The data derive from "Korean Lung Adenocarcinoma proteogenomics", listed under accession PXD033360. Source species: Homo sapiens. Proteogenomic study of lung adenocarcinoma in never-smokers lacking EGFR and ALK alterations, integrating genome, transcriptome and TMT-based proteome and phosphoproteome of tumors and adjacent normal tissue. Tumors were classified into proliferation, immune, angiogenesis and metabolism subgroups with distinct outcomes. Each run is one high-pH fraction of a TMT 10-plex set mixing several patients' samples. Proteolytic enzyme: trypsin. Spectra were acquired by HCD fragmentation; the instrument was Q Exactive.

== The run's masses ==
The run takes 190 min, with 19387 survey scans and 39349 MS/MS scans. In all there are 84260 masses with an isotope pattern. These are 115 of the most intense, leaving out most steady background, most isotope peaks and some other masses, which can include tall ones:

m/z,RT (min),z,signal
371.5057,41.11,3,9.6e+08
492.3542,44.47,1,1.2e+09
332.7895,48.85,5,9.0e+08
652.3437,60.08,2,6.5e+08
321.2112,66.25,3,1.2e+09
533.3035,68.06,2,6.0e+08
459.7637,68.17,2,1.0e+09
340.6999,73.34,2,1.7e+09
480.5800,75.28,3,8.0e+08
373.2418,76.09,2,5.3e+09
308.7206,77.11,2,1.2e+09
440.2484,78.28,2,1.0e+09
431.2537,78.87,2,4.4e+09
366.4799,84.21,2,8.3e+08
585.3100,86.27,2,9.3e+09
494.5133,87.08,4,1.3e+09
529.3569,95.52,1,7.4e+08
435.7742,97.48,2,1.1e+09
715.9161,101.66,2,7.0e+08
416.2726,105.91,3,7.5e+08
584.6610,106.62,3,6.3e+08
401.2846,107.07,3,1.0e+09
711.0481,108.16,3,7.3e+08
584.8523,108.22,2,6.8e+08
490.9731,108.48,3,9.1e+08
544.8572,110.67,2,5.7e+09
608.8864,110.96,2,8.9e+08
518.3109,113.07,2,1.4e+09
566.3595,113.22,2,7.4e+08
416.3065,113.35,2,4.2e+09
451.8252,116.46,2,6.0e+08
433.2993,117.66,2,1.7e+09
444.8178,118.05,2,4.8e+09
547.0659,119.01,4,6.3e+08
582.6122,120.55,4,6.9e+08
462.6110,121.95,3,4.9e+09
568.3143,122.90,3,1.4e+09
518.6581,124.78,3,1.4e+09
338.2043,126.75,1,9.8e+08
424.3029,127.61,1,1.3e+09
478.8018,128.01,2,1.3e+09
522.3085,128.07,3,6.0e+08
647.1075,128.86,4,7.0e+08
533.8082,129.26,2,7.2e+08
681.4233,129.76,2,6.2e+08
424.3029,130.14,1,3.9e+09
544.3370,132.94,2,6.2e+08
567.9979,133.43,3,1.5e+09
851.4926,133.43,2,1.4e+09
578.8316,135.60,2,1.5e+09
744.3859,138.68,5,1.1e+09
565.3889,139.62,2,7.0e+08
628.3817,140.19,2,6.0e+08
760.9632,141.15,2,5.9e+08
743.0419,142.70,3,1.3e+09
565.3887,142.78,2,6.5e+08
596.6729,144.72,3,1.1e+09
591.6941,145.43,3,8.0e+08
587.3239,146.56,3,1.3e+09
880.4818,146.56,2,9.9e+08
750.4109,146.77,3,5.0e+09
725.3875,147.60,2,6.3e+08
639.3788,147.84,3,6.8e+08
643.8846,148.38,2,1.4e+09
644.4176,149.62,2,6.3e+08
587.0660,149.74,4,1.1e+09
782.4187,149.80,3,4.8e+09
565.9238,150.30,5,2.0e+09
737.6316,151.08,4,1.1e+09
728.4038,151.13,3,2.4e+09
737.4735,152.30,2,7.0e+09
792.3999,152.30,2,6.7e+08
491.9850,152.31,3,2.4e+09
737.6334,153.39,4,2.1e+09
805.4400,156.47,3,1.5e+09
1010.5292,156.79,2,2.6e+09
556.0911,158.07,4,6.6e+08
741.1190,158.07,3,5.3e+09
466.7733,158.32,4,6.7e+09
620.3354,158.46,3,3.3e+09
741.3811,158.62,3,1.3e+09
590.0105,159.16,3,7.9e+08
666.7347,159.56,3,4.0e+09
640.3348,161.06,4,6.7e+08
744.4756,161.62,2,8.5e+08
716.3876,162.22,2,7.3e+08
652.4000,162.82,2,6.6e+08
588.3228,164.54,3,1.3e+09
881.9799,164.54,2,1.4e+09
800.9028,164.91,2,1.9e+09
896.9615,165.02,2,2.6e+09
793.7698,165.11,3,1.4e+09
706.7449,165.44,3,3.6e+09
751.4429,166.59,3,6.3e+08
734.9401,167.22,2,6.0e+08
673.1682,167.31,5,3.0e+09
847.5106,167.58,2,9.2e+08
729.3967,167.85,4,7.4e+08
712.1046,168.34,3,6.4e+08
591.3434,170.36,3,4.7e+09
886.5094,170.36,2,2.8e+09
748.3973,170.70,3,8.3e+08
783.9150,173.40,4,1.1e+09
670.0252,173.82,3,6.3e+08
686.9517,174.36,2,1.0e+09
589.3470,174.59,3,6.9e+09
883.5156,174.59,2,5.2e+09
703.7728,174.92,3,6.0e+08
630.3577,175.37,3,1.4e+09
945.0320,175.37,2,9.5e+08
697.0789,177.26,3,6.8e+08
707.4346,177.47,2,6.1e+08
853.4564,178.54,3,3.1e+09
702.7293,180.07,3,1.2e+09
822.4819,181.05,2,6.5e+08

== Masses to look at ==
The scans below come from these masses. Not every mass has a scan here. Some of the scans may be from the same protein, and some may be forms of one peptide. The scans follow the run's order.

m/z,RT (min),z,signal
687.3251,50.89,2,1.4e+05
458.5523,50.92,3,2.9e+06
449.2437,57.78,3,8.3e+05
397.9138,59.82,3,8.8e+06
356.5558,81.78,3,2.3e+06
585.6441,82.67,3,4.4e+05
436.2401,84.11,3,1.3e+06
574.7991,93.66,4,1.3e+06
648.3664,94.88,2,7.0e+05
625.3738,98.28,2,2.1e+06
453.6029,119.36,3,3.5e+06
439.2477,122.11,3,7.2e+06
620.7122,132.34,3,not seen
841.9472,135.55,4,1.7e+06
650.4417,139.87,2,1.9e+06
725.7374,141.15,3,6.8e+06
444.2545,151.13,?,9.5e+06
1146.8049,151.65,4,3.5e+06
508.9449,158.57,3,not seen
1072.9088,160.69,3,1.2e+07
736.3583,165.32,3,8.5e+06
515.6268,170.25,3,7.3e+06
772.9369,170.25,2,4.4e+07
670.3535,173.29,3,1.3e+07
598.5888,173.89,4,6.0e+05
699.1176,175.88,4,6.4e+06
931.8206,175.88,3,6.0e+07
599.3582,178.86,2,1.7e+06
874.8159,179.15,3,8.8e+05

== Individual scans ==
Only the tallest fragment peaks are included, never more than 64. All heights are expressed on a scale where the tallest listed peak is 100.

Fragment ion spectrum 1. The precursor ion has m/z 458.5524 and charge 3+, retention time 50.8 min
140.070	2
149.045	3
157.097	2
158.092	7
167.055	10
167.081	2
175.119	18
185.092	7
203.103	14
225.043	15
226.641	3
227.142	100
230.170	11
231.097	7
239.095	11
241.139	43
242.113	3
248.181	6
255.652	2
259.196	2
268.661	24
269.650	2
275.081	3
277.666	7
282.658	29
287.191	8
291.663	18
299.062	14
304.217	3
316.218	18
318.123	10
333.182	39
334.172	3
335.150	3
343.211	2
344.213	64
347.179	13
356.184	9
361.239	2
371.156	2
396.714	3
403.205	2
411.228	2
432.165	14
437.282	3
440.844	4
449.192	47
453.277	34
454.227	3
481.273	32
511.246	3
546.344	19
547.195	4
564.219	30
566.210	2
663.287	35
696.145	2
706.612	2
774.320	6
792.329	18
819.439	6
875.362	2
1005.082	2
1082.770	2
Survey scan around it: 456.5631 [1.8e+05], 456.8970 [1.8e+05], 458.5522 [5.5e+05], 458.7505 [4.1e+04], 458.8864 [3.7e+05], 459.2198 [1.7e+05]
Candidate: [+229.1629]-GGHTEVDNC[+57.0215]R (almost certain, 99%)
Ion assignments: 158.092 -> y_1-NH3 | 175.119 -> y_1 | 203.103 -> int. TE-CO | 230.170 -> whole tag | 231.097 -> int. TE | 241.139 -> b_3++ | 259.196 -> a_1 | 275.081 -> int. NC[+57.0215] | 282.658 -> b_4-H2O++ | 287.191 -> b_1 | 291.663 -> b_4++ | 316.218 -> a_2 | 318.123 -> y_2-NH3 | 335.150 -> y_2 | 344.213 -> b_2 | 347.179 -> b_5-H2O++ | 356.184 -> b_5++ | 396.714 -> b_6-H2O++ | 432.165 -> y_3-NH3 | 449.192 -> y_3 | 453.277 -> a_3 | 454.227 -> b_7-H2O++ | 481.273 -> b_3 | 511.246 -> b_8-H2O++ | 547.195 -> y_4-NH3 | 564.219 -> y_4 | 663.287 -> y_5 | 774.320 -> y_6-H2O | 792.329 -> y_6 | 875.362 -> y_7-H2O

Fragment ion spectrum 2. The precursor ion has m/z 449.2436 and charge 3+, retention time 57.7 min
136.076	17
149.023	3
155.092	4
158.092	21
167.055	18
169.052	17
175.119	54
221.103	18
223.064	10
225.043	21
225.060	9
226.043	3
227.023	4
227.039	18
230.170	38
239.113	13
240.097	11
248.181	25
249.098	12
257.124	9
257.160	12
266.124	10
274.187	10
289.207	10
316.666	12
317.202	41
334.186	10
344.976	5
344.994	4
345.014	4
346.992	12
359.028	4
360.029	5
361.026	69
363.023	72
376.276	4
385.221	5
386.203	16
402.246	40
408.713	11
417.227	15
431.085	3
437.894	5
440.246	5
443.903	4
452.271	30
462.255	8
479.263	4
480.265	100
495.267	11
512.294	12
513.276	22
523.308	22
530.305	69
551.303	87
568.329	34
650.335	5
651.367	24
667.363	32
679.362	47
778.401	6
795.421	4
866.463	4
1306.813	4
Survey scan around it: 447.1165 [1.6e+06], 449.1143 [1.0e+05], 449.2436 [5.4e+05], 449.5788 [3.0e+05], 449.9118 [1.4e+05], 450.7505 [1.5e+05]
Candidate: [+229.1629]-SYAQHQQVR (almost certain, 99%)
Ion assignments: 136.076 -> Imm-Y | 158.092 -> y_1-NH3 | 175.119 -> y_1 | 230.170 -> whole tag | 257.124 -> int. QQ | 257.160 -> y_2-NH3 | 266.124 -> int. QH | 274.187 -> y_2 | 289.207 -> a_1 | 317.202 -> b_1 | 334.186 -> y_5++ | 385.221 -> y_3-NH3 | 402.246 -> y_3 | 408.713 -> b_5++ | 452.271 -> a_2 | 462.255 -> b_2-H2O | 480.265 -> b_2 | 512.294 -> y_4-H2O | 513.276 -> y_4-NH3 | 523.308 -> a_3 | 530.305 -> y_4 | 551.303 -> b_3 | 650.335 -> y_5-NH3 | 651.367 -> a_4 | 667.363 -> y_5 | 679.362 -> b_4 | 778.401 -> y_6-NH3 | 795.421 -> y_6 | 866.463 -> y_7

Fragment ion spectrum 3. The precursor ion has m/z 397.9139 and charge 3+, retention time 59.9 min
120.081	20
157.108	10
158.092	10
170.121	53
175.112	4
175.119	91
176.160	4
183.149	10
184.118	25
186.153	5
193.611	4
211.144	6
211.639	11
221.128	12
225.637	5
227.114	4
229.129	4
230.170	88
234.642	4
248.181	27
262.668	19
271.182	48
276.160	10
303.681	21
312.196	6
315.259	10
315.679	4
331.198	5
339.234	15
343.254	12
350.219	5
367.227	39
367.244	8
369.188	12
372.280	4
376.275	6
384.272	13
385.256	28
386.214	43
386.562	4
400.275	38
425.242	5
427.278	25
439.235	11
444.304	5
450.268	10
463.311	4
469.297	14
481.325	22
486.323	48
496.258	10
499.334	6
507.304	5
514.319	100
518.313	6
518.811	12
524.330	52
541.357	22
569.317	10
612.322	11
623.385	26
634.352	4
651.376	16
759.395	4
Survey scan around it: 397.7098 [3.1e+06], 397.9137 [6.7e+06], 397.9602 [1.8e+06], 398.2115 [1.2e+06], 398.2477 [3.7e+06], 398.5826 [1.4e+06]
Candidate: [+229.1629]-LGNHPIRR (almost certain, 98%)
Ion assignments: 157.108 -> y_1-H2O | 158.092 -> y_1-NH3 | 175.119 -> y_1 | 183.149 -> int. PI-CO | 211.144 -> int. PI | 230.170 -> whole tag | 262.668 -> y_4-NH3++ | 271.182 -> y_4++ | 315.259 -> a_1 | 331.198 -> y_5-NH3++ | 343.254 -> b_1 | 367.244 -> int. PIR | 372.280 -> a_2 | 400.275 -> b_2 | 425.242 -> y_7++ | 427.278 -> y_3-NH3 | 444.304 -> y_3 | 486.323 -> a_3 | 514.319 -> b_3 | 524.330 -> y_4-NH3 | 541.357 -> y_4 | 623.385 -> a_4 | 634.352 -> b_4-NH3 | 651.376 -> b_4

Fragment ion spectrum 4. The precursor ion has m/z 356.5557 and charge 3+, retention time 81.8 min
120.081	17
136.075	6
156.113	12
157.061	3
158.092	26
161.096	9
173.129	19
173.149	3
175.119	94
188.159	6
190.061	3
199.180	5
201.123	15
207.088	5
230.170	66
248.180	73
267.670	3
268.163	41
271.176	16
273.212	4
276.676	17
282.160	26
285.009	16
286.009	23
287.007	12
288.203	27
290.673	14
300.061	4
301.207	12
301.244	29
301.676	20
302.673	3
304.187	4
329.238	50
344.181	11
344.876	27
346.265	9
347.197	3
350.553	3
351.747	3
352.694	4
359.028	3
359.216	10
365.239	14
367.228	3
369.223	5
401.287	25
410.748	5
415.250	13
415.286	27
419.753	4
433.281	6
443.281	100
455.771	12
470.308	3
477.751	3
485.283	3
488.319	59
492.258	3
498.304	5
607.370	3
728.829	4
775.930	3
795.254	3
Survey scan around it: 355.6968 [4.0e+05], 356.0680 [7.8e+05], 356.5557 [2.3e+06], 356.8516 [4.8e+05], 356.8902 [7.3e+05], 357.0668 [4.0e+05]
Candidate: [+229.1629]-VNHSLLR (almost certain, 99%)
Ion assignments: 158.092 -> y_1-NH3 | 173.129 -> int. SL-CO | 175.119 -> y_1 | 201.123 -> int. SL | 230.170 -> whole tag | 271.176 -> y_2-NH3 | 282.160 -> b_3-NH3++ | 288.203 -> y_2 | 290.673 -> b_3++ | 301.244 -> a_1 | 304.187 -> y_5-H2O++ | 329.238 -> b_1 | 350.553 -> prec-H2O+++ | 401.287 -> y_3 | 415.286 -> a_2 | 443.281 -> b_2 | 470.308 -> y_4-H2O | 488.319 -> y_4 | 607.370 -> y_5-H2O

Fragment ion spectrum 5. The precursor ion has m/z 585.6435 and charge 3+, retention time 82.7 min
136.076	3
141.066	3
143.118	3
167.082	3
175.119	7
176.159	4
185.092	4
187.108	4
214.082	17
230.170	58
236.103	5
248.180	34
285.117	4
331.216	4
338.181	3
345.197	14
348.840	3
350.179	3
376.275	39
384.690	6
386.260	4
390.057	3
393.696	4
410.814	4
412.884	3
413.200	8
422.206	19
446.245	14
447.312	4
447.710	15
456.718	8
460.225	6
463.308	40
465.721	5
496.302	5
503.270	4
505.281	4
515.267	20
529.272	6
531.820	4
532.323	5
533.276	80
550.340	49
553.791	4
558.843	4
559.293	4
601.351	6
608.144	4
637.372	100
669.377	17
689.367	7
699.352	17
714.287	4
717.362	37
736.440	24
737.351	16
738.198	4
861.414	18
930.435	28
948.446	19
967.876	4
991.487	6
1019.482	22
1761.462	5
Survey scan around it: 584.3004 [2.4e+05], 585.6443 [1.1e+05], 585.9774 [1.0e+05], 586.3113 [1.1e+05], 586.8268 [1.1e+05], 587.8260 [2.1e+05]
Candidate: [+229.1629]-DTSPSSGSAVSSSK[+229.1629] (almost certain, 99%)
Ion assignments: 167.082 -> int. SP-H2O | 185.092 -> int. SP | 187.108 -> int. VS | 230.170 -> whole tag | 345.197 -> b_1 | 376.275 -> y_1 | 446.245 -> b_2 | 463.308 -> y_2 | 505.281 -> a_3 | 515.267 -> b_3-H2O | 533.276 -> b_3 | 550.340 -> y_3 | 637.372 -> y_4 | 689.367 -> a_5 | 699.352 -> b_5-H2O | 717.362 -> b_5 | 736.440 -> y_5 | 861.414 -> b_7 | 930.435 -> b_8-H2O | 948.446 -> b_8 | 991.487 -> a_9 | 1019.482 -> b_9

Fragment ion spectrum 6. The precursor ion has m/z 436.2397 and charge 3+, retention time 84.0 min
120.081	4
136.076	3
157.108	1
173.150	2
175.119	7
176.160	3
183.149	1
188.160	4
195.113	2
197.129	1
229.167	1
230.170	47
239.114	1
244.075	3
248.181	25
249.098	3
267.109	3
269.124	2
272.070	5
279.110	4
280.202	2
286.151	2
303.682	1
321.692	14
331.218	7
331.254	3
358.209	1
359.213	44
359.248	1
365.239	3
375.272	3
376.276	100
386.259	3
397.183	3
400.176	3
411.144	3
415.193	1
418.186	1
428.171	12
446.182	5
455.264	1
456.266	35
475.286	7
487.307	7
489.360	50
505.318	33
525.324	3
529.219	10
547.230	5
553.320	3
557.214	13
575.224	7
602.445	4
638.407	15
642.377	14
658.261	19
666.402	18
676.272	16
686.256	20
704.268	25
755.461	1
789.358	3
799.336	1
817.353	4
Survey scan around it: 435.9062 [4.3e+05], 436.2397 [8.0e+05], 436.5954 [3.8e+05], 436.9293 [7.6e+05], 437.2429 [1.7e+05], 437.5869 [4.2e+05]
Candidate: [+229.1629]-EPSVC[+57.0215]EK[+229.1629] (highly likely, 95%)
Ion assignments: 230.170 -> whole tag | 331.218 -> a_1 | 359.213 -> b_1 | 359.248 -> y_1-NH3 | 376.276 -> y_1 | 456.266 -> b_2 | 487.307 -> y_2-H2O | 505.318 -> y_2
Apparently also in the isolation window: [+229.1629]-EPPLHEK[+229.1629] (3+, m/z 436.60): 553.320 -> b_3 | 642.377 -> y_3 | 666.402 -> b_4 | 755.461 -> y_4

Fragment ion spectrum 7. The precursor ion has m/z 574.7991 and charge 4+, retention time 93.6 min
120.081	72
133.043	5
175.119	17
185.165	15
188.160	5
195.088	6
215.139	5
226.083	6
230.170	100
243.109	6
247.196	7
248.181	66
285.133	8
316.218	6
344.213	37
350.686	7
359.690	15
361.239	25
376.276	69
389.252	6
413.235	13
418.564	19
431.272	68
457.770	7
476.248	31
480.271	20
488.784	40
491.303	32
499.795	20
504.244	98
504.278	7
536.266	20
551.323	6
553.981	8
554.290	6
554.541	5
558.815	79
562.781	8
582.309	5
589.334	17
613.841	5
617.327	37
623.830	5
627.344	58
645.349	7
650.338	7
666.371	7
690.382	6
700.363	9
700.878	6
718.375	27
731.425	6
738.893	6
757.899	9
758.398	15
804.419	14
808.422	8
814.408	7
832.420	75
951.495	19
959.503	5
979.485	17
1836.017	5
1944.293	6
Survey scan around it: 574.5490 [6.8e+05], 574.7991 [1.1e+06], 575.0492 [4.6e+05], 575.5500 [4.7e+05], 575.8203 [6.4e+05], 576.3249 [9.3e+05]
Candidate: [+229.1629]-NC[+57.0215]LTNFHGM[+15.9949]DLTRDK[+229.1629] (highly likely, 90%)
Ion assignments: 120.081 -> Imm-F | 133.043 -> Imm-C(cam) | 195.088 -> int. HG | 215.139 -> int. LT | 230.170 -> whole tag | 285.133 -> int. FH | 316.218 -> a_1 | 344.213 -> b_1 | 376.276 -> y_1 | 431.272 -> y_5++ | 476.248 -> a_2 | 480.271 -> y_6-NH3++ | 488.784 -> y_6++ | 491.303 -> y_2 | 504.244 -> b_2 | 589.334 -> a_3 | 617.327 -> b_3 | 650.338 -> y_9-H2O++ | 690.382 -> a_4 | 700.363 -> b_4-H2O | 718.375 -> b_4 | 731.425 -> y_4-NH3 | 804.419 -> a_5 | 814.408 -> b_5-H2O | 832.420 -> b_5 | 951.495 -> a_6 | 979.485 -> b_6

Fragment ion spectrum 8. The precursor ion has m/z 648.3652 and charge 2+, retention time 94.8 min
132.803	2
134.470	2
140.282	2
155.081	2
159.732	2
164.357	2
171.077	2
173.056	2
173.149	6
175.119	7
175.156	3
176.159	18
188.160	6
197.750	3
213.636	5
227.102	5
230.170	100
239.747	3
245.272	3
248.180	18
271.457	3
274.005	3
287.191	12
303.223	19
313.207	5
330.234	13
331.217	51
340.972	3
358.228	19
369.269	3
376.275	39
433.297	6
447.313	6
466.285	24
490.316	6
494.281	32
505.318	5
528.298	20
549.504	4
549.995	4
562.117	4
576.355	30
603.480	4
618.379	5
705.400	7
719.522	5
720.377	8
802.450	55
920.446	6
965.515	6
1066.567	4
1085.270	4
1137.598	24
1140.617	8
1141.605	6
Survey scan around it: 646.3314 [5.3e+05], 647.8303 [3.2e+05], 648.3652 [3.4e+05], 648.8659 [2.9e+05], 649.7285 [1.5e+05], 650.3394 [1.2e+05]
Candidate: [+229.1629]-TYPEAEK[+229.1629] (almost certain, 99%)
Ion assignments: 227.102 -> int. PE | 230.170 -> whole tag | 303.223 -> a_1 | 331.217 -> b_1 | 376.275 -> y_1 | 466.285 -> a_2 | 494.281 -> b_2 | 505.318 -> y_2 | 576.355 -> y_3 | 705.400 -> y_4 | 720.377 -> b_4 | 802.450 -> y_5 | 965.515 -> y_6

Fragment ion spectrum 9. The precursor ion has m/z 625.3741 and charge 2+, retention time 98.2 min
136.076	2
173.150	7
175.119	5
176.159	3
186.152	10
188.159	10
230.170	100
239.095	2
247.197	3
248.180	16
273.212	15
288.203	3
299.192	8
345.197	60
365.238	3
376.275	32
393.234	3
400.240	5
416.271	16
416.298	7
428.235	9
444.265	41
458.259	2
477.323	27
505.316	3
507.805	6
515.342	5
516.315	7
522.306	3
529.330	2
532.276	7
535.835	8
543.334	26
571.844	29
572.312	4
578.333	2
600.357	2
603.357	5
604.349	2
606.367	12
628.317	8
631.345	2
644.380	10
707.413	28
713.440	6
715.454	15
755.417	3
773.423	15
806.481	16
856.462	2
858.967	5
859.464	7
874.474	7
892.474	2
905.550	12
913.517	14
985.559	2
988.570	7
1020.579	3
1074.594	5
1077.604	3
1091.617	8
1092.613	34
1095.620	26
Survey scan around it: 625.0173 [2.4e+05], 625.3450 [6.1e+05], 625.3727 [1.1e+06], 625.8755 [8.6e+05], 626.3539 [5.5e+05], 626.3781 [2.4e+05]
Candidate: [+229.1629]-DVVTETK[+229.1629] (almost certain, 99%)
Ion assignments: 230.170 -> whole tag | 345.197 -> b_1 | 376.275 -> y_1 | 416.271 -> a_2 | 444.265 -> b_2 | 477.323 -> y_2 | 515.342 -> a_3 | 543.334 -> b_3 | 606.367 -> y_3 | 644.380 -> b_4 | 707.413 -> y_4 | 755.417 -> b_5-H2O | 773.423 -> b_5 | 806.481 -> y_5 | 856.462 -> b_6-H2O | 874.474 -> b_6 | 905.550 -> y_6

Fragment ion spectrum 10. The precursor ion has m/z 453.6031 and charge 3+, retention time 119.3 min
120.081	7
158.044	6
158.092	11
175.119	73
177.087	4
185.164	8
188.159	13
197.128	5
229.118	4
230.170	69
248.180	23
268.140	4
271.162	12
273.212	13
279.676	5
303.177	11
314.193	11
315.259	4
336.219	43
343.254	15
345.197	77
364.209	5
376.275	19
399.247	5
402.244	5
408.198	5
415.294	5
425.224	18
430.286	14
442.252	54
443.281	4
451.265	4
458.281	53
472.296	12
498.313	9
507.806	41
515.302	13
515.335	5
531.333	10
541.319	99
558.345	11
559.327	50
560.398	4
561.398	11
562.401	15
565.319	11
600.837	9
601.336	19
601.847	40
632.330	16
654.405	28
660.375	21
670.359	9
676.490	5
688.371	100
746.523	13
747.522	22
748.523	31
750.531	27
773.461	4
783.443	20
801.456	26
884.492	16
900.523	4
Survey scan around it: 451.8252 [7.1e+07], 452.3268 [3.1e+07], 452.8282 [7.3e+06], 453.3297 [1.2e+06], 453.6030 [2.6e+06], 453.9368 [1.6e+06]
Candidate: [+229.1629]-DLTELVQRR (almost certain, 99%)
Ion assignments: 158.092 -> y_1-NH3 | 175.119 -> y_1 | 230.170 -> whole tag | 271.162 -> y_4-NH3++ | 279.676 -> y_4++ | 314.193 -> y_2-NH3 | 336.219 -> y_5++ | 345.197 -> b_1 | 430.286 -> a_2 | 442.252 -> y_3-NH3 | 451.265 -> y_7++ | 458.281 -> b_2 | 507.806 -> y_8++ | 531.333 -> a_3 | 541.319 -> b_3-H2O | 558.345 -> y_4 | 559.327 -> b_3 | 654.405 -> y_5-NH3 | 660.375 -> a_4 | 670.359 -> b_4-H2O | 688.371 -> b_4 | 773.461 -> a_5 | 783.443 -> b_5-H2O | 801.456 -> b_5 | 884.492 -> y_7-NH3 | 900.523 -> b_6

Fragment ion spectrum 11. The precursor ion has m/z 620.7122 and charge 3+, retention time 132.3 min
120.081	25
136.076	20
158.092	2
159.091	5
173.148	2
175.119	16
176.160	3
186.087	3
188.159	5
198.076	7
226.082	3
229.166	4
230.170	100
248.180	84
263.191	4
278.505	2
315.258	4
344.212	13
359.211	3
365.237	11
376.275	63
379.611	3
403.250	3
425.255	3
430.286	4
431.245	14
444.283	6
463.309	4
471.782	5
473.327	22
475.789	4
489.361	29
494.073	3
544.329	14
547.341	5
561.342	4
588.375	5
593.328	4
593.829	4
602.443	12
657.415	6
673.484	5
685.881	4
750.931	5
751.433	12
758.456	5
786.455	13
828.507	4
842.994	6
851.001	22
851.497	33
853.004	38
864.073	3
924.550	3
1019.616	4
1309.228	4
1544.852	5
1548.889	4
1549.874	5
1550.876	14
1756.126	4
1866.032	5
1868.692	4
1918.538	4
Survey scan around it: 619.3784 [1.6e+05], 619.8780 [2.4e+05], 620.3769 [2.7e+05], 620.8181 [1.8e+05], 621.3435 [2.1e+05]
Candidate: [+229.1629]-NSLLERENALLK[+229.1629] isolated at M+2 (almost certain, 99%)
Ion assignments: 230.170 -> whole tag | 344.212 -> b_1 | 376.275 -> y_1 | 403.250 -> a_2 | 431.245 -> b_2 | 471.782 -> b_6++ | 489.361 -> y_2 | 544.329 -> b_3 | 593.328 -> b_8++ | 593.829 -> b_8++ iso1 | 602.443 -> y_3 | 657.415 -> b_4 | 673.484 -> y_4 | 758.456 -> a_5 | 786.455 -> b_5 | 924.550 -> b_6-H2O

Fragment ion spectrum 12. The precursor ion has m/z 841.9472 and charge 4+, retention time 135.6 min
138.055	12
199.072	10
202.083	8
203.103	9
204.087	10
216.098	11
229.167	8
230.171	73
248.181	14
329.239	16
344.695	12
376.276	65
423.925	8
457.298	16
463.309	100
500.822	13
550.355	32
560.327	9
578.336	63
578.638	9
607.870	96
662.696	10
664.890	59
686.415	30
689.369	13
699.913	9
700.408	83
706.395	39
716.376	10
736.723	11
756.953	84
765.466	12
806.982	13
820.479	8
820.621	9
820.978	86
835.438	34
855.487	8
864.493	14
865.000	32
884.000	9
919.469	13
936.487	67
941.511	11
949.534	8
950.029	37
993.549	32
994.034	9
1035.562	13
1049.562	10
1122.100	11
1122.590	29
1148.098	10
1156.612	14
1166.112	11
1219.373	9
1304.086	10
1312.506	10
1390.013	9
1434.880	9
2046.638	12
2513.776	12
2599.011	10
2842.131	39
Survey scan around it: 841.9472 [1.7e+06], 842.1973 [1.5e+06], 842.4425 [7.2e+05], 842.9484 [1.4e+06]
Candidate: [+229.1629]-VQWK[+229.1629]VDNALQSGNSQESVTEQDSK[+229.1629] (almost certain, 99%)
Ion assignments: 202.083 -> int. NS | 216.098 -> int. QS | 230.171 -> whole tag | 329.239 -> b_1 | 344.695 -> y_4-H2O++ | 376.276 -> y_1 | 457.298 -> b_2 | 463.309 -> y_2 | 500.822 -> b_4++ | 550.355 -> b_5++ | 560.327 -> y_3-H2O | 578.336 -> y_3 | 607.870 -> b_6++ | 664.890 -> b_7++ | 689.369 -> y_4-NH3 | 700.408 -> b_8++ | 706.395 -> y_4 | 756.953 -> b_9++ | 820.978 -> b_10++ | 835.438 -> y_5 | 855.487 -> b_11-H2O++ | 864.493 -> b_11++ | 884.000 -> b_12-H2O++ | 936.487 -> y_6 | 941.511 -> b_13-NH3++ | 950.029 -> b_13++ | 993.549 -> b_14++ | 1035.562 -> y_7 | 1122.100 -> b_16++ | 1122.590 -> y_8 | 1156.612 -> b_17-H2O++

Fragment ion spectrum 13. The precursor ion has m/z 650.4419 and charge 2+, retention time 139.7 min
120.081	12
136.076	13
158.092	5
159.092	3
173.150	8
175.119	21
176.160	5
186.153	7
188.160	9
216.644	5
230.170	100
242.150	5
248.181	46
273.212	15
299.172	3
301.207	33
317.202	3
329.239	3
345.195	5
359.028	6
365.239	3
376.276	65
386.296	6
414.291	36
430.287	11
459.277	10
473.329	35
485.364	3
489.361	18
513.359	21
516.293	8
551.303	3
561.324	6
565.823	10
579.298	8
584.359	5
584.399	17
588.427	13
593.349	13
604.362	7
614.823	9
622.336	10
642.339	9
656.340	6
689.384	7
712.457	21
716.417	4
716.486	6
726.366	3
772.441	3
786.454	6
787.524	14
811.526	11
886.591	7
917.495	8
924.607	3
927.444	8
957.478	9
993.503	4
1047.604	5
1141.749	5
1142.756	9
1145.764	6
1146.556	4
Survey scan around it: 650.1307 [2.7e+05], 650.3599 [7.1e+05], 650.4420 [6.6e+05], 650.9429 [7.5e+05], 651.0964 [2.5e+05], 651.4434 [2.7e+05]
Candidate: [+229.1629]-ALVAQVIK[+229.1629] (almost certain, 99%)
Ion assignments: 230.170 -> whole tag | 273.212 -> a_1 | 299.172 -> int. VAQ | 301.207 -> b_1 | 376.276 -> y_1 | 386.296 -> a_2 | 414.291 -> b_2 | 485.364 -> a_3 | 489.361 -> y_2 | 513.359 -> b_3 | 584.399 -> b_4 | 588.427 -> y_3 | 712.457 -> b_5 | 716.486 -> y_4 | 787.524 -> y_5 | 811.526 -> b_6 | 886.591 -> y_6 | 924.607 -> b_7

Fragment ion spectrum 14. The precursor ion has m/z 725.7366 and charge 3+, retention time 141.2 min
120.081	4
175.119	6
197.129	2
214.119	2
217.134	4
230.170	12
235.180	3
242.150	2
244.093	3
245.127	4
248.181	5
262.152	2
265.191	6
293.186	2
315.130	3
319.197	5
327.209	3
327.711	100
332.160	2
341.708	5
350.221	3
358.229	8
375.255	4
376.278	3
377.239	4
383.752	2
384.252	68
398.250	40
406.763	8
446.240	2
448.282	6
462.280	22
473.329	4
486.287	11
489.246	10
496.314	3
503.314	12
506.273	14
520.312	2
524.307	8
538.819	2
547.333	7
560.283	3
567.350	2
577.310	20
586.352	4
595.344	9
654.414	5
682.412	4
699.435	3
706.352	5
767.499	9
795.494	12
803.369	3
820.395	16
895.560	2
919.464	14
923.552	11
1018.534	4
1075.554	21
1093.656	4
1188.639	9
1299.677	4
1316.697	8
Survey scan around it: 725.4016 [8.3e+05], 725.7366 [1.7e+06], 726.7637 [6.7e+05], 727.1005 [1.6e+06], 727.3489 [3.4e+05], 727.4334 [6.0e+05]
Candidate: [+229.1629]-QQM[+15.9949]ILQIGVVNEAPFSR (highly likely, 90%)
Ion assignments: 120.081 -> Imm-F | 175.119 -> y_1 | 230.170 -> whole tag | 245.127 -> y_2-NH3 | 262.152 -> y_2 | 315.130 -> int. NEA | 332.160 -> int. PFS | 358.229 -> b_1 | 486.287 -> b_2 | 489.246 -> y_4-NH3 | 506.273 -> y_4 | 560.283 -> y_5-NH3 | 577.310 -> y_5 | 682.412 -> b_4-CH4SO | 706.352 -> y_6 | 795.494 -> b_5-CH4SO | 803.369 -> y_7-NH3 | 820.395 -> y_7 | 919.464 -> y_8 | 923.552 -> b_6-CH4SO | 1018.534 -> y_9 | 1075.554 -> y_10 | 1093.656 -> b_8-CH4SO | 1188.639 -> y_11 | 1299.677 -> y_12-NH3 | 1316.697 -> y_12

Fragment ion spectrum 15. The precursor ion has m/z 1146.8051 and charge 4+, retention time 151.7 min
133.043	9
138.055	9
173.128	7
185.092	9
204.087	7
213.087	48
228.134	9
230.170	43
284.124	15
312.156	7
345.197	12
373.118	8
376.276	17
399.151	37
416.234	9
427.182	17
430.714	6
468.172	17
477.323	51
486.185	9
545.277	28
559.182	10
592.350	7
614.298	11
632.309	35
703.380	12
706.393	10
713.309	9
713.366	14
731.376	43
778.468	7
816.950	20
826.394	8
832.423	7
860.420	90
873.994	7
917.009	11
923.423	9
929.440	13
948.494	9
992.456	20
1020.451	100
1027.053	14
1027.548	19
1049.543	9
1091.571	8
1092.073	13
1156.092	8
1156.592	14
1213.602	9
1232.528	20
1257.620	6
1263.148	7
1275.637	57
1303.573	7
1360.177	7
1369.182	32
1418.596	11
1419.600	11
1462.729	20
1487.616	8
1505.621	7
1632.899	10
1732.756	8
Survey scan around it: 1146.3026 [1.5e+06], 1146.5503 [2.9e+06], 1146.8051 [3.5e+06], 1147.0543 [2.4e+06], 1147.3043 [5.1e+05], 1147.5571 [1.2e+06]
Candidate: [+229.1629]-DAESVEC[+57.0215]PDADSLNIPDVDEEGYSIK[+229.1629]PETNQNDTK[+229.1629] isolated at M+2 (almost certain, 99%)
Ion assignments: 133.043 -> Imm-C(cam) | 185.092 -> int. PD-CO | 213.087 -> int. PD | 228.134 -> int. LN | 230.170 -> whole tag | 284.124 -> int. PDA | 312.156 -> int. PDV | 345.197 -> b_1 | 373.118 -> int. C[+57.0215]PD | 376.276 -> y_1 | 399.151 -> int. PDAD | 416.234 -> b_2 | 427.182 -> int. PDVD | 477.323 -> y_2 | 486.185 -> int. PDADS | 545.277 -> b_3 | 592.350 -> y_3 | 614.298 -> b_4-H2O | 632.309 -> b_4 | 703.380 -> a_5 | 706.393 -> y_4 | 713.366 -> b_5-H2O | 731.376 -> b_5 | 816.950 -> y_10++ | 832.423 -> a_6 | 860.420 -> b_6 | 917.009 -> y_12++ | 948.494 -> y_6 | 992.456 -> a_7 | 1020.451 -> b_7 | 1027.053 -> y_14++ | 1027.548 -> y_14++ iso1 | 1049.543 -> y_7 | 1091.571 -> y_15++ | 1092.073 -> y_15++ iso1 | 1156.092 -> y_16++ | 1156.592 -> y_16++ iso1 | 1213.602 -> y_17++ | 1232.528 -> b_9 | 1257.620 -> y_9-H2O | 1263.148 -> y_18++ | 1275.637 -> y_9 | 1303.573 -> b_10 | 1360.177 -> y_20-H2O++ | 1369.182 -> y_20++ | 1418.596 -> b_11 | 1419.600 -> b_11 iso1 | 1487.616 -> b_12-H2O | 1505.621 -> b_12 | 1632.899 -> y_10 | 1732.756 -> b_14

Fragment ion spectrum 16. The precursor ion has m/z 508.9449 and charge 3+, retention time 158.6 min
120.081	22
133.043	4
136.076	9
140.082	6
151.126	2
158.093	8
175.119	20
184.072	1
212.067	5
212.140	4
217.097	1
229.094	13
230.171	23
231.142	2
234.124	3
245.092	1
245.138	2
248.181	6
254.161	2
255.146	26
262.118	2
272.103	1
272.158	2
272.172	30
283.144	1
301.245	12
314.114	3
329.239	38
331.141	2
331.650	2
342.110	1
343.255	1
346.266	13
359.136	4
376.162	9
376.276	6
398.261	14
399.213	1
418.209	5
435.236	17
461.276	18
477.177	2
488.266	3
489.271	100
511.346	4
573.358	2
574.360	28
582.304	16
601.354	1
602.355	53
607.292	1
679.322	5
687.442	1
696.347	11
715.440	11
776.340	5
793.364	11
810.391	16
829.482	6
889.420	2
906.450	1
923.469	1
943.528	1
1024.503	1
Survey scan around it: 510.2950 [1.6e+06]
Candidate: [+229.1629]-VC[+57.0215]LLNNFYPR (almost certain, 99%)
Ion assignments: 120.081 -> Imm-F | 133.043 -> Imm-C(cam) | 136.076 -> Imm-Y | 158.093 -> y_1-NH3 | 175.119 -> y_1 | 229.094 -> int. NN | 230.171 -> whole tag | 234.124 -> int. NF-CO | 254.161 -> y_2-H2O | 255.146 -> y_2-NH3 | 262.118 -> int. NF | 272.172 -> y_2 | 283.144 -> y_4-NH3++ | 301.245 -> a_1 | 329.239 -> b_1 | 376.162 -> int. NNF | 418.209 -> y_3-NH3 | 435.236 -> y_3 | 461.276 -> a_2 | 489.271 -> b_2 | 574.360 -> a_3 | 582.304 -> y_4 | 602.355 -> b_3 | 679.322 -> y_5-NH3 | 687.442 -> a_4 | 696.347 -> y_5 | 715.440 -> b_4 | 793.364 -> y_6-NH3 | 810.391 -> y_6 | 829.482 -> b_5 | 906.450 -> y_7-NH3 | 923.469 -> y_7 | 943.528 -> b_6

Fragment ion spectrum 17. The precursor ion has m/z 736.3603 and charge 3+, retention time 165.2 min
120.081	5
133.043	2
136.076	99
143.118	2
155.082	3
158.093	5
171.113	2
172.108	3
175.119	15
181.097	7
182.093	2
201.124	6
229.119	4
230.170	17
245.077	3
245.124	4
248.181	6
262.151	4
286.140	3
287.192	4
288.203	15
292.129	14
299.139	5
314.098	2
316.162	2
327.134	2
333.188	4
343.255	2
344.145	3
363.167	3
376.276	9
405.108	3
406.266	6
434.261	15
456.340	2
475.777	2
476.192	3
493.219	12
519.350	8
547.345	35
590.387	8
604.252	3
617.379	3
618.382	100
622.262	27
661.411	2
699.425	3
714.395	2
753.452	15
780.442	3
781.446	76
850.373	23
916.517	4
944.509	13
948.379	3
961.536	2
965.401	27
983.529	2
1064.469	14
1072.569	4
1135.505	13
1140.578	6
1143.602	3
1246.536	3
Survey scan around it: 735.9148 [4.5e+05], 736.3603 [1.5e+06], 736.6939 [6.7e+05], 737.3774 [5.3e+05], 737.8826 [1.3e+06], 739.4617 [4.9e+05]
Candidate: [+229.1629]-GFLAYYQAVDLDEC[+57.0215]ASR (almost certain, 99%)
Ion assignments: 120.081 -> Imm-F | 133.043 -> Imm-C(cam) | 136.076 -> Imm-Y | 143.118 -> int. AV-CO | 158.093 -> y_1-NH3 | 171.113 -> int. AV | 175.119 -> y_1 | 201.124 -> int. DL-CO | 229.119 -> int. DL | 230.170 -> whole tag | 245.077 -> int. DE | 245.124 -> y_2-NH3 | 262.151 -> y_2 | 286.140 -> int. AVD | 287.192 -> b_1 | 292.129 -> int. YQ | 299.139 -> int. YY-CO | 316.162 -> y_3-NH3 | 327.134 -> int. YY | 333.188 -> y_3 | 344.145 -> int. DLD | 363.167 -> int. YQA | 405.108 -> int. DEC[+57.0215] | 406.266 -> a_2 | 434.261 -> b_2 | 476.192 -> y_4-NH3 | 493.219 -> y_4 | 519.350 -> a_3 | 547.345 -> b_3 | 590.387 -> a_4 | 604.252 -> y_5-H2O | 618.382 -> b_4 | 622.262 -> y_5 | 753.452 -> a_5 | 781.446 -> b_5 | 850.373 -> y_7 | 916.517 -> a_6 | 944.509 -> b_6 | 948.379 -> y_8-NH3 | 965.401 -> y_8 | 1064.469 -> y_9 | 1072.569 -> b_7 | 1135.505 -> y_10 | 1143.602 -> b_8 | 1246.536 -> y_11-NH3

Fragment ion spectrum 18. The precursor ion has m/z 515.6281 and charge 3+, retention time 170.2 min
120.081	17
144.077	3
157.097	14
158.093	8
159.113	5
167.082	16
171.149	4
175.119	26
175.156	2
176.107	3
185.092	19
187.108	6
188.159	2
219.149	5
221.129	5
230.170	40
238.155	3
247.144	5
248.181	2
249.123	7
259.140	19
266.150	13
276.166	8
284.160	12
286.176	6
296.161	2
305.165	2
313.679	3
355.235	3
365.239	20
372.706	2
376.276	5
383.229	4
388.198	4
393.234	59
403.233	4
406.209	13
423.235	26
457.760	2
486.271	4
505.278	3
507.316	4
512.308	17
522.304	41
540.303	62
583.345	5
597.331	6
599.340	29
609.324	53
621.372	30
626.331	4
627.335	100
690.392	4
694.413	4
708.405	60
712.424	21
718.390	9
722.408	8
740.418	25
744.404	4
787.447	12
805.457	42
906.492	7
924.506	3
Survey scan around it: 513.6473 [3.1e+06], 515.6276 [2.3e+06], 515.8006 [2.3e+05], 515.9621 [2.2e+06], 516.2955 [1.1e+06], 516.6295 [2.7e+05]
Candidate: [+229.1629]-YFSLPSVVFTR (almost certain, 99%)
Ion assignments: 120.081 -> Imm-F | 157.097 -> int. PS-CO | 158.093 -> y_1-NH3 | 159.113 -> int. SV-CO | 167.082 -> int. PS-H2O | 175.119 -> y_1 | 185.092 -> int. PS | 187.108 -> int. SV | 219.149 -> int. VF-CO | 221.129 -> int. FT-CO | 230.170 -> whole tag | 247.144 -> int. VF | 249.123 -> int. FT | 259.140 -> y_2-NH3 | 266.150 -> int. PSV-H2O | 276.166 -> y_2 | 284.160 -> int. PSV | 286.176 -> int. SVV | 365.239 -> a_1 | 383.229 -> int. PSVV | 393.234 -> b_1 | 403.233 -> y_7++ | 406.209 -> y_3-NH3 | 423.235 -> y_3 | 505.278 -> y_4-NH3 | 512.308 -> a_2 | 522.304 -> y_4 | 540.303 -> b_2 | 599.340 -> a_3 | 609.324 -> b_3-H2O | 621.372 -> y_5 | 627.335 -> b_3 | 690.392 -> y_6-H2O | 708.405 -> y_6 | 712.424 -> a_4 | 722.408 -> b_4-H2O | 740.418 -> b_4 | 787.447 -> y_7-H2O | 805.457 -> y_7 | 906.492 -> b_6-H2O | 924.506 -> b_6

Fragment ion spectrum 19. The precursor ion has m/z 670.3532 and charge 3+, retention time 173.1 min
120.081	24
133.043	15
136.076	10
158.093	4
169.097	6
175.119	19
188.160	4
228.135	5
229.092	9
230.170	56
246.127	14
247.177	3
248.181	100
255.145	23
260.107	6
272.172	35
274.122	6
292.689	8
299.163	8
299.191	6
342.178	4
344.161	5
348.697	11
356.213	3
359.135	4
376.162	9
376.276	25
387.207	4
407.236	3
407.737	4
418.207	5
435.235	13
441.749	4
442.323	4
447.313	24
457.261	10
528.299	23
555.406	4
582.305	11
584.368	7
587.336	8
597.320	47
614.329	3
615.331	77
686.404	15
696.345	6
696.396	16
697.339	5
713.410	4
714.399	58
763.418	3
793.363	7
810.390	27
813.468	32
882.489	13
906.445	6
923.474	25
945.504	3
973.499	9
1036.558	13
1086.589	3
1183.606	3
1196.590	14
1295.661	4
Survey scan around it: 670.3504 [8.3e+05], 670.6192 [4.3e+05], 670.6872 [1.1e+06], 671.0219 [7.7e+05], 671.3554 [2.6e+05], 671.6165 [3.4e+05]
Against scan 16, this peptide measures about 484.22 Da heavier. Recurring here: scan 16's y_1, y_2, y_3, y_4, y_5, y_6 and y_7. Shifted by that mass: scan 16's b_1 to 813.468 (b_7 here), b_2 to 973.499 (b_8 here), b_3 to 1086.589 (b_9 here).
Candidate: [+229.1629]-S[-18.0106]GTASVVC[+57.0215]LLNNFYPR (highly likely, 85%)
Ion assignments: 120.081 -> Imm-F | 133.043 -> Imm-C(cam) | 136.076 -> Imm-Y | 158.093 -> y_1-NH3 | 175.119 -> y_1 | 228.135 -> int. LN | 229.092 -> int. NN | 230.170 -> whole tag | 246.127 -> int. C[+57.0215]L-CO | 255.145 -> y_2-NH3 | 260.107 -> int. VC[+57.0215] | 272.172 -> y_2 | 274.122 -> int. C[+57.0215]L | 299.191 -> b_1 | 342.178 -> int. LNN | 356.213 -> b_2 | 376.162 -> int. NNF | 387.207 -> int. C[+57.0215]LL | 418.207 -> y_3-NH3 | 435.235 -> y_3 | 457.261 -> b_3 | 528.299 -> b_4 | 582.305 -> y_4 | 587.336 -> a_5 | 597.320 -> b_5-H2O | 615.331 -> b_5 | 686.404 -> a_6 | 696.345 -> y_5 | 714.399 -> b_6 | 793.363 -> y_6-NH3 | 810.390 -> y_6 | 813.468 -> b_7 | 906.445 -> y_7-NH3 | 923.474 -> y_7 | 945.504 -> a_8 | 973.499 -> b_8 | 1036.558 -> y_8 | 1086.589 -> b_9 | 1196.590 -> y_9 | 1295.661 -> y_10

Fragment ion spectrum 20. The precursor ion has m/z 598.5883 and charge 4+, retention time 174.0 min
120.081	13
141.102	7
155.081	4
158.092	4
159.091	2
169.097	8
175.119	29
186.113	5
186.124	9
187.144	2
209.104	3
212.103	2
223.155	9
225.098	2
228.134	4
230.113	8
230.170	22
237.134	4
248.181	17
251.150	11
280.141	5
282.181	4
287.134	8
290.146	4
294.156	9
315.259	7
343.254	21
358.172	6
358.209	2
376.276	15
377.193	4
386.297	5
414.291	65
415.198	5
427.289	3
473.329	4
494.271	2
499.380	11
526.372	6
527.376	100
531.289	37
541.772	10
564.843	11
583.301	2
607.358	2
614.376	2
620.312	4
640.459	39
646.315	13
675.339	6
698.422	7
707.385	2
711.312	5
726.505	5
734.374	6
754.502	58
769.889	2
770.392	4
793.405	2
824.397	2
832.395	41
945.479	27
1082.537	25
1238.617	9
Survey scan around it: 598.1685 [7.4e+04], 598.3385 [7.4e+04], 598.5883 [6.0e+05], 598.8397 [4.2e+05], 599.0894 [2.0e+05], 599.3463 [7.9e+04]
Candidate: [+229.1629]-LALLNVATQGVHLWDLQDR (almost certain, 99%)
Ion assignments: 158.092 -> y_1-NH3 | 159.091 -> Imm-W | 175.119 -> y_1 | 212.103 -> int. TQ-H2O | 223.155 -> int. HL-CO | 228.134 -> int. LN | 230.113 -> int. TQ | 230.170 -> whole tag | 237.134 -> int. VH | 251.150 -> int. HL | 287.134 -> int. TQG | 290.146 -> y_2 | 294.156 -> int. GVH | 315.259 -> a_1 | 343.254 -> b_1 | 358.172 -> int. ATQG | 386.297 -> a_2 | 414.291 -> b_2 | 415.198 -> int. LWD | 499.380 -> a_3 | 527.376 -> b_3 | 531.289 -> y_4 | 541.772 -> y_8++ | 640.459 -> b_4 | 646.315 -> y_5 | 675.339 -> y_11-NH3++ | 726.505 -> a_5 | 734.374 -> y_12++ | 754.502 -> b_5 | 769.889 -> y_13++ | 770.392 -> y_13++ iso1 | 832.395 -> y_6 | 945.479 -> y_7 | 1082.537 -> y_8 | 1238.617 -> y_10

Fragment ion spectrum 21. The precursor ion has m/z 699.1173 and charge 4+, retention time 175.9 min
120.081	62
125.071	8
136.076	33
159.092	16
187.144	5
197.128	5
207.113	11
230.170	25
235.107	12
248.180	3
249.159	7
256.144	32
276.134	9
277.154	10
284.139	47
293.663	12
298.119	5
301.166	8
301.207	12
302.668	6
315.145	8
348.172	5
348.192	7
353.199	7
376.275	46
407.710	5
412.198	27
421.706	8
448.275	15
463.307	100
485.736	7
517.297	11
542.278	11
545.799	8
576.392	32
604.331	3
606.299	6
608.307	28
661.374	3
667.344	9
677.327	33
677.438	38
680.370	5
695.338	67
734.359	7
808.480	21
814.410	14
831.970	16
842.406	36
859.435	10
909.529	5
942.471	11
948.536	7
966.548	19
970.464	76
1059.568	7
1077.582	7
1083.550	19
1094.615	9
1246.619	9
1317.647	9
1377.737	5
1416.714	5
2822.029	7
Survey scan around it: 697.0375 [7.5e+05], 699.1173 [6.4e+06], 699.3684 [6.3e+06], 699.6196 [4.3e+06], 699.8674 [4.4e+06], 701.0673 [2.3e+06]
Candidate: [+229.1629]-AFC[+57.0215]SFQIYAVPWQGTMTLSK[+229.1629] (almost certain, 99%)
Ion assignments: 120.081 -> Imm-F | 136.076 -> Imm-Y | 159.092 -> Imm-W | 197.128 -> int. VP | 207.113 -> int. SF-CO | 230.170 -> whole tag | 235.107 -> int. SF | 249.159 -> int. IY-CO | 256.144 -> int. PW-CO | 276.134 -> int. FQ | 277.154 -> int. IY | 284.139 -> int. PW | 301.207 -> b_1 | 315.145 -> int. WQ | 348.192 -> int. IYA | 376.275 -> y_1 | 412.198 -> int. PWQ | 448.275 -> b_2 | 463.307 -> y_2 | 576.392 -> y_3 | 608.307 -> b_3 | 667.344 -> a_4 | 677.327 -> b_4-H2O | 677.438 -> y_4 | 680.370 -> y_10-H2O++ | 695.338 -> b_4 | 808.480 -> y_5 | 814.410 -> a_5 | 842.406 -> b_5 | 909.529 -> y_6 | 942.471 -> a_6 | 948.536 -> y_7-H2O | 966.548 -> y_7 | 970.464 -> b_6 | 1077.582 -> y_8-NH3 | 1083.550 -> b_7 | 1094.615 -> y_8 | 1246.619 -> b_8 | 1317.647 -> b_9 | 1377.737 -> y_10 | 1416.714 -> b_10

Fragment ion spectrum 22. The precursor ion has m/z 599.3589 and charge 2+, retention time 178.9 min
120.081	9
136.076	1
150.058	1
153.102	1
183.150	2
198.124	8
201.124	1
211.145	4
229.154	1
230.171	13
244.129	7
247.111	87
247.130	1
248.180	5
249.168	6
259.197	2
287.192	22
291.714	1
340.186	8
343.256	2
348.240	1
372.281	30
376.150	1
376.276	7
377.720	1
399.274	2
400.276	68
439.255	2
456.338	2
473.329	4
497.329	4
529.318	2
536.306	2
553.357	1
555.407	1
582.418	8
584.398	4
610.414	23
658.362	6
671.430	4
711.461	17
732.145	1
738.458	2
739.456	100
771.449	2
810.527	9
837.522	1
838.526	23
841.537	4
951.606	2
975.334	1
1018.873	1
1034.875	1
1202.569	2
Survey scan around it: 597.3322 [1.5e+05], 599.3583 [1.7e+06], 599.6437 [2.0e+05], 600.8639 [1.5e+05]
Candidate: [+229.1629]-GIPIEVIPM (almost certain, 99%)
Ion assignments: 150.058 -> y_1 | 183.150 -> int. IP-CO | 211.145 -> int. IP | 230.171 -> whole tag | 247.111 -> y_2 | 259.197 -> a_1 | 287.192 -> b_1 | 340.186 -> int. PIE | 372.281 -> a_2 | 400.276 -> b_2 | 439.255 -> int. PIEV | 497.329 -> b_3 | 582.418 -> a_4 | 610.414 -> b_4 | 711.461 -> a_5 | 739.456 -> b_5 | 810.527 -> a_6 | 838.526 -> b_6 | 951.606 -> b_7

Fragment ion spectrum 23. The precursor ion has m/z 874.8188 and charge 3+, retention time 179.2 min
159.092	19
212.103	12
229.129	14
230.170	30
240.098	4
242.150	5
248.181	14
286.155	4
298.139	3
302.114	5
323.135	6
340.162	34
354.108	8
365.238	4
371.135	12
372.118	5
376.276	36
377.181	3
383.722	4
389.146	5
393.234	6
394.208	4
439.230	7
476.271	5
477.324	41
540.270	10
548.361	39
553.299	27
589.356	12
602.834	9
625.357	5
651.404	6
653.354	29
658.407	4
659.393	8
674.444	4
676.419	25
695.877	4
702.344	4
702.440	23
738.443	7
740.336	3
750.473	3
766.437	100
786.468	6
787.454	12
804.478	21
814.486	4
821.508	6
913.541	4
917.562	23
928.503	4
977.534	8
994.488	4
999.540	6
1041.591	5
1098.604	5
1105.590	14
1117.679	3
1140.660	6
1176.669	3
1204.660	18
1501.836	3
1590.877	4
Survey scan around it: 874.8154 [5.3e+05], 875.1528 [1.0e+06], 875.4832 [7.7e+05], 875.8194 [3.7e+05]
Candidate: [+229.1629]-YM[+15.9949]LLPNQVWDSIIQQATK[+229.1629] (almost certain, 99%)
Ion assignments: 159.092 -> Imm-W | 212.103 -> int. PN | 230.170 -> whole tag | 242.150 -> int. IQ | 286.155 -> int. VW | 302.114 -> int. WD | 340.162 -> int. PNQ | 365.238 -> a_1 | 371.135 -> int. WDS-H2O | 376.276 -> y_1 | 389.146 -> int. WDS | 393.234 -> b_1 | 439.230 -> int. PNQV | 476.271 -> b_2-CH4SO | 477.324 -> y_2 | 540.270 -> b_2 | 548.361 -> y_3 | 589.356 -> b_3-CH4SO | 625.357 -> a_3 | 653.354 -> b_3 | 658.407 -> y_4-H2O | 659.393 -> y_4-NH3 | 676.419 -> y_4 | 702.440 -> b_4-CH4SO | 738.443 -> a_4 | 740.336 -> int. PNQVWD | 766.437 -> b_4 | 786.468 -> y_5-H2O | 787.454 -> y_5-NH3 | 804.478 -> y_5 | 913.541 -> b_6-CH4SO | 917.562 -> y_6 | 977.534 -> b_6 | 1041.591 -> b_7-CH4SO | 1105.590 -> b_7 | 1117.679 -> y_8 | 1140.660 -> b_8-CH4SO | 1176.669 -> a_8 | 1204.660 -> b_8

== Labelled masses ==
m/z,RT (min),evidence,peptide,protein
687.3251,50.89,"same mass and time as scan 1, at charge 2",[+229.1629]-GGHTEVDNC[+57.0215]R,DSC2 (or a close relative)
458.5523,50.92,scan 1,[+229.1629]-GGHTEVDNC[+57.0215]R,DSC2 (or a close relative)
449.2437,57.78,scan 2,[+229.1629]-SYAQHQQVR,RPS3A
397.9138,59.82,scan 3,[+229.1629]-LGNHPIRR,C1R
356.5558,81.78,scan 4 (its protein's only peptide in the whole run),[+229.1629]-VNHSLLR,PPP1R37 (rests on one peptide)
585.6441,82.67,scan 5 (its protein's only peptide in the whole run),[+229.1629]-DTSPSSGSAVSSSK[+229.1629],PPHLN1 (rests on one peptide)
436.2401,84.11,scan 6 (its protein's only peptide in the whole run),[+229.1629]-EPSVC[+57.0215]EK[+229.1629],TBC1D1 (rests on one peptide)
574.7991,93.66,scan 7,[+229.1629]-NC[+57.0215]LTNFHGM[+15.9949]DLTRDK[+229.1629],RPS3A
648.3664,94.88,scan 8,[+229.1629]-TYPEAEK[+229.1629],FUT8
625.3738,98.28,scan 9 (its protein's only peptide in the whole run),[+229.1629]-DVVTETK[+229.1629],ADAM15 (rests on one peptide)
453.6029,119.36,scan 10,[+229.1629]-DLTELVQRR,FUT8
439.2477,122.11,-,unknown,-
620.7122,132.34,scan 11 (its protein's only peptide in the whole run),[+229.1629]-NSLLERENALLK[+229.1629] isolated at M+2,TSC22D2 (rests on one peptide)
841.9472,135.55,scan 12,[+229.1629]-VQWK[+229.1629]VDNALQSGNSQESVTEQDSK[+229.1629],Immunoglobulin kappa light chain (P0DOX7) (or a close relative)
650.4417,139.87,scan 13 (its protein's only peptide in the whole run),[+229.1629]-ALVAQVIK[+229.1629],BLTP2 (rests on one peptide)
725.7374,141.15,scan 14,[+229.1629]-QQM[+15.9949]ILQIGVVNEAPFSR,DSC2
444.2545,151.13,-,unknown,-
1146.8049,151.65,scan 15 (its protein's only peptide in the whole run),[+229.1629]-DAESVEC[+57.0215]PDADSLNIPDVDEEGYSIK[+229.1629]PETNQNDTK[+229.1629] isolated at M+2,FCHO2 (rests on one peptide)
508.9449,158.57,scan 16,[+229.1629]-VC[+57.0215]LLNNFYPR,Immunoglobulin kappa light chain (P0DOX7) (or a close relative)
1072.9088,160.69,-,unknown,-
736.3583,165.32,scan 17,[+229.1629]-GFLAYYQAVDLDEC[+57.0215]ASR,C1R
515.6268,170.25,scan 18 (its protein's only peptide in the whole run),[+229.1629]-YFSLPSVVFTR,UGT1A10 (rests on one peptide)
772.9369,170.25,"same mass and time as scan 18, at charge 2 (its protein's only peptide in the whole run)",[+229.1629]-YFSLPSVVFTR,UGT1A10 (rests on one peptide)
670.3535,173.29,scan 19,[+229.1629]-S[-18.0106]GTASVVC[+57.0215]LLNNFYPR,Immunoglobulin kappa light chain (P0DOX7) (or a close relative)
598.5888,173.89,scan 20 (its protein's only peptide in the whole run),[+229.1629]-LALLNVATQGVHLWDLQDR,WDR26 (rests on one peptide)
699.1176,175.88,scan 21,[+229.1629]-AFC[+57.0215]SFQIYAVPWQGTMTLSK[+229.1629],CST3
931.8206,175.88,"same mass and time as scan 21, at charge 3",[+229.1629]-AFC[+57.0215]SFQIYAVPWQGTMTLSK[+229.1629],CST3
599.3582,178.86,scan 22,[+229.1629]-GIPIEVIPM,RPIA
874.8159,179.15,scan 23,[+229.1629]-YM[+15.9949]LLPNQVWDSIIQQATK[+229.1629],XPO1

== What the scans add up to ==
- Scans 1 and 14: 2 peptides of Desmocollin-2 (DSC2, Q02487). These scans cover residues 429-445 and 811-820 of its 901 residues. 1 of the peptides could also come from a close relative.
- Scans 2 and 7: 2 peptides of Small ribosomal subunit protein eS1 (RPS3A, P61247). These scans cover residues 95-109 and 154-162 of its 264 residues.
- Scans 3 and 17: 2 peptides of Complement C1r subcomponent (C1R, P00736). These scans cover residues 133-149 and 532-539 of its 705 residues.
- Scans 8 and 10: 2 peptides of Alpha-(1,6)-fucosyltransferase (FUT8, Q9BYC5). These scans cover residues 186-194 and 569-575 of its 575 residues.
- Scans 12, 16 and 19: 3 peptides of Immunoglobulin kappa light chain (P0DOX7). These scans cover residues 127-142 and 146-169 of its 214 residues. Each could also come from a close relative.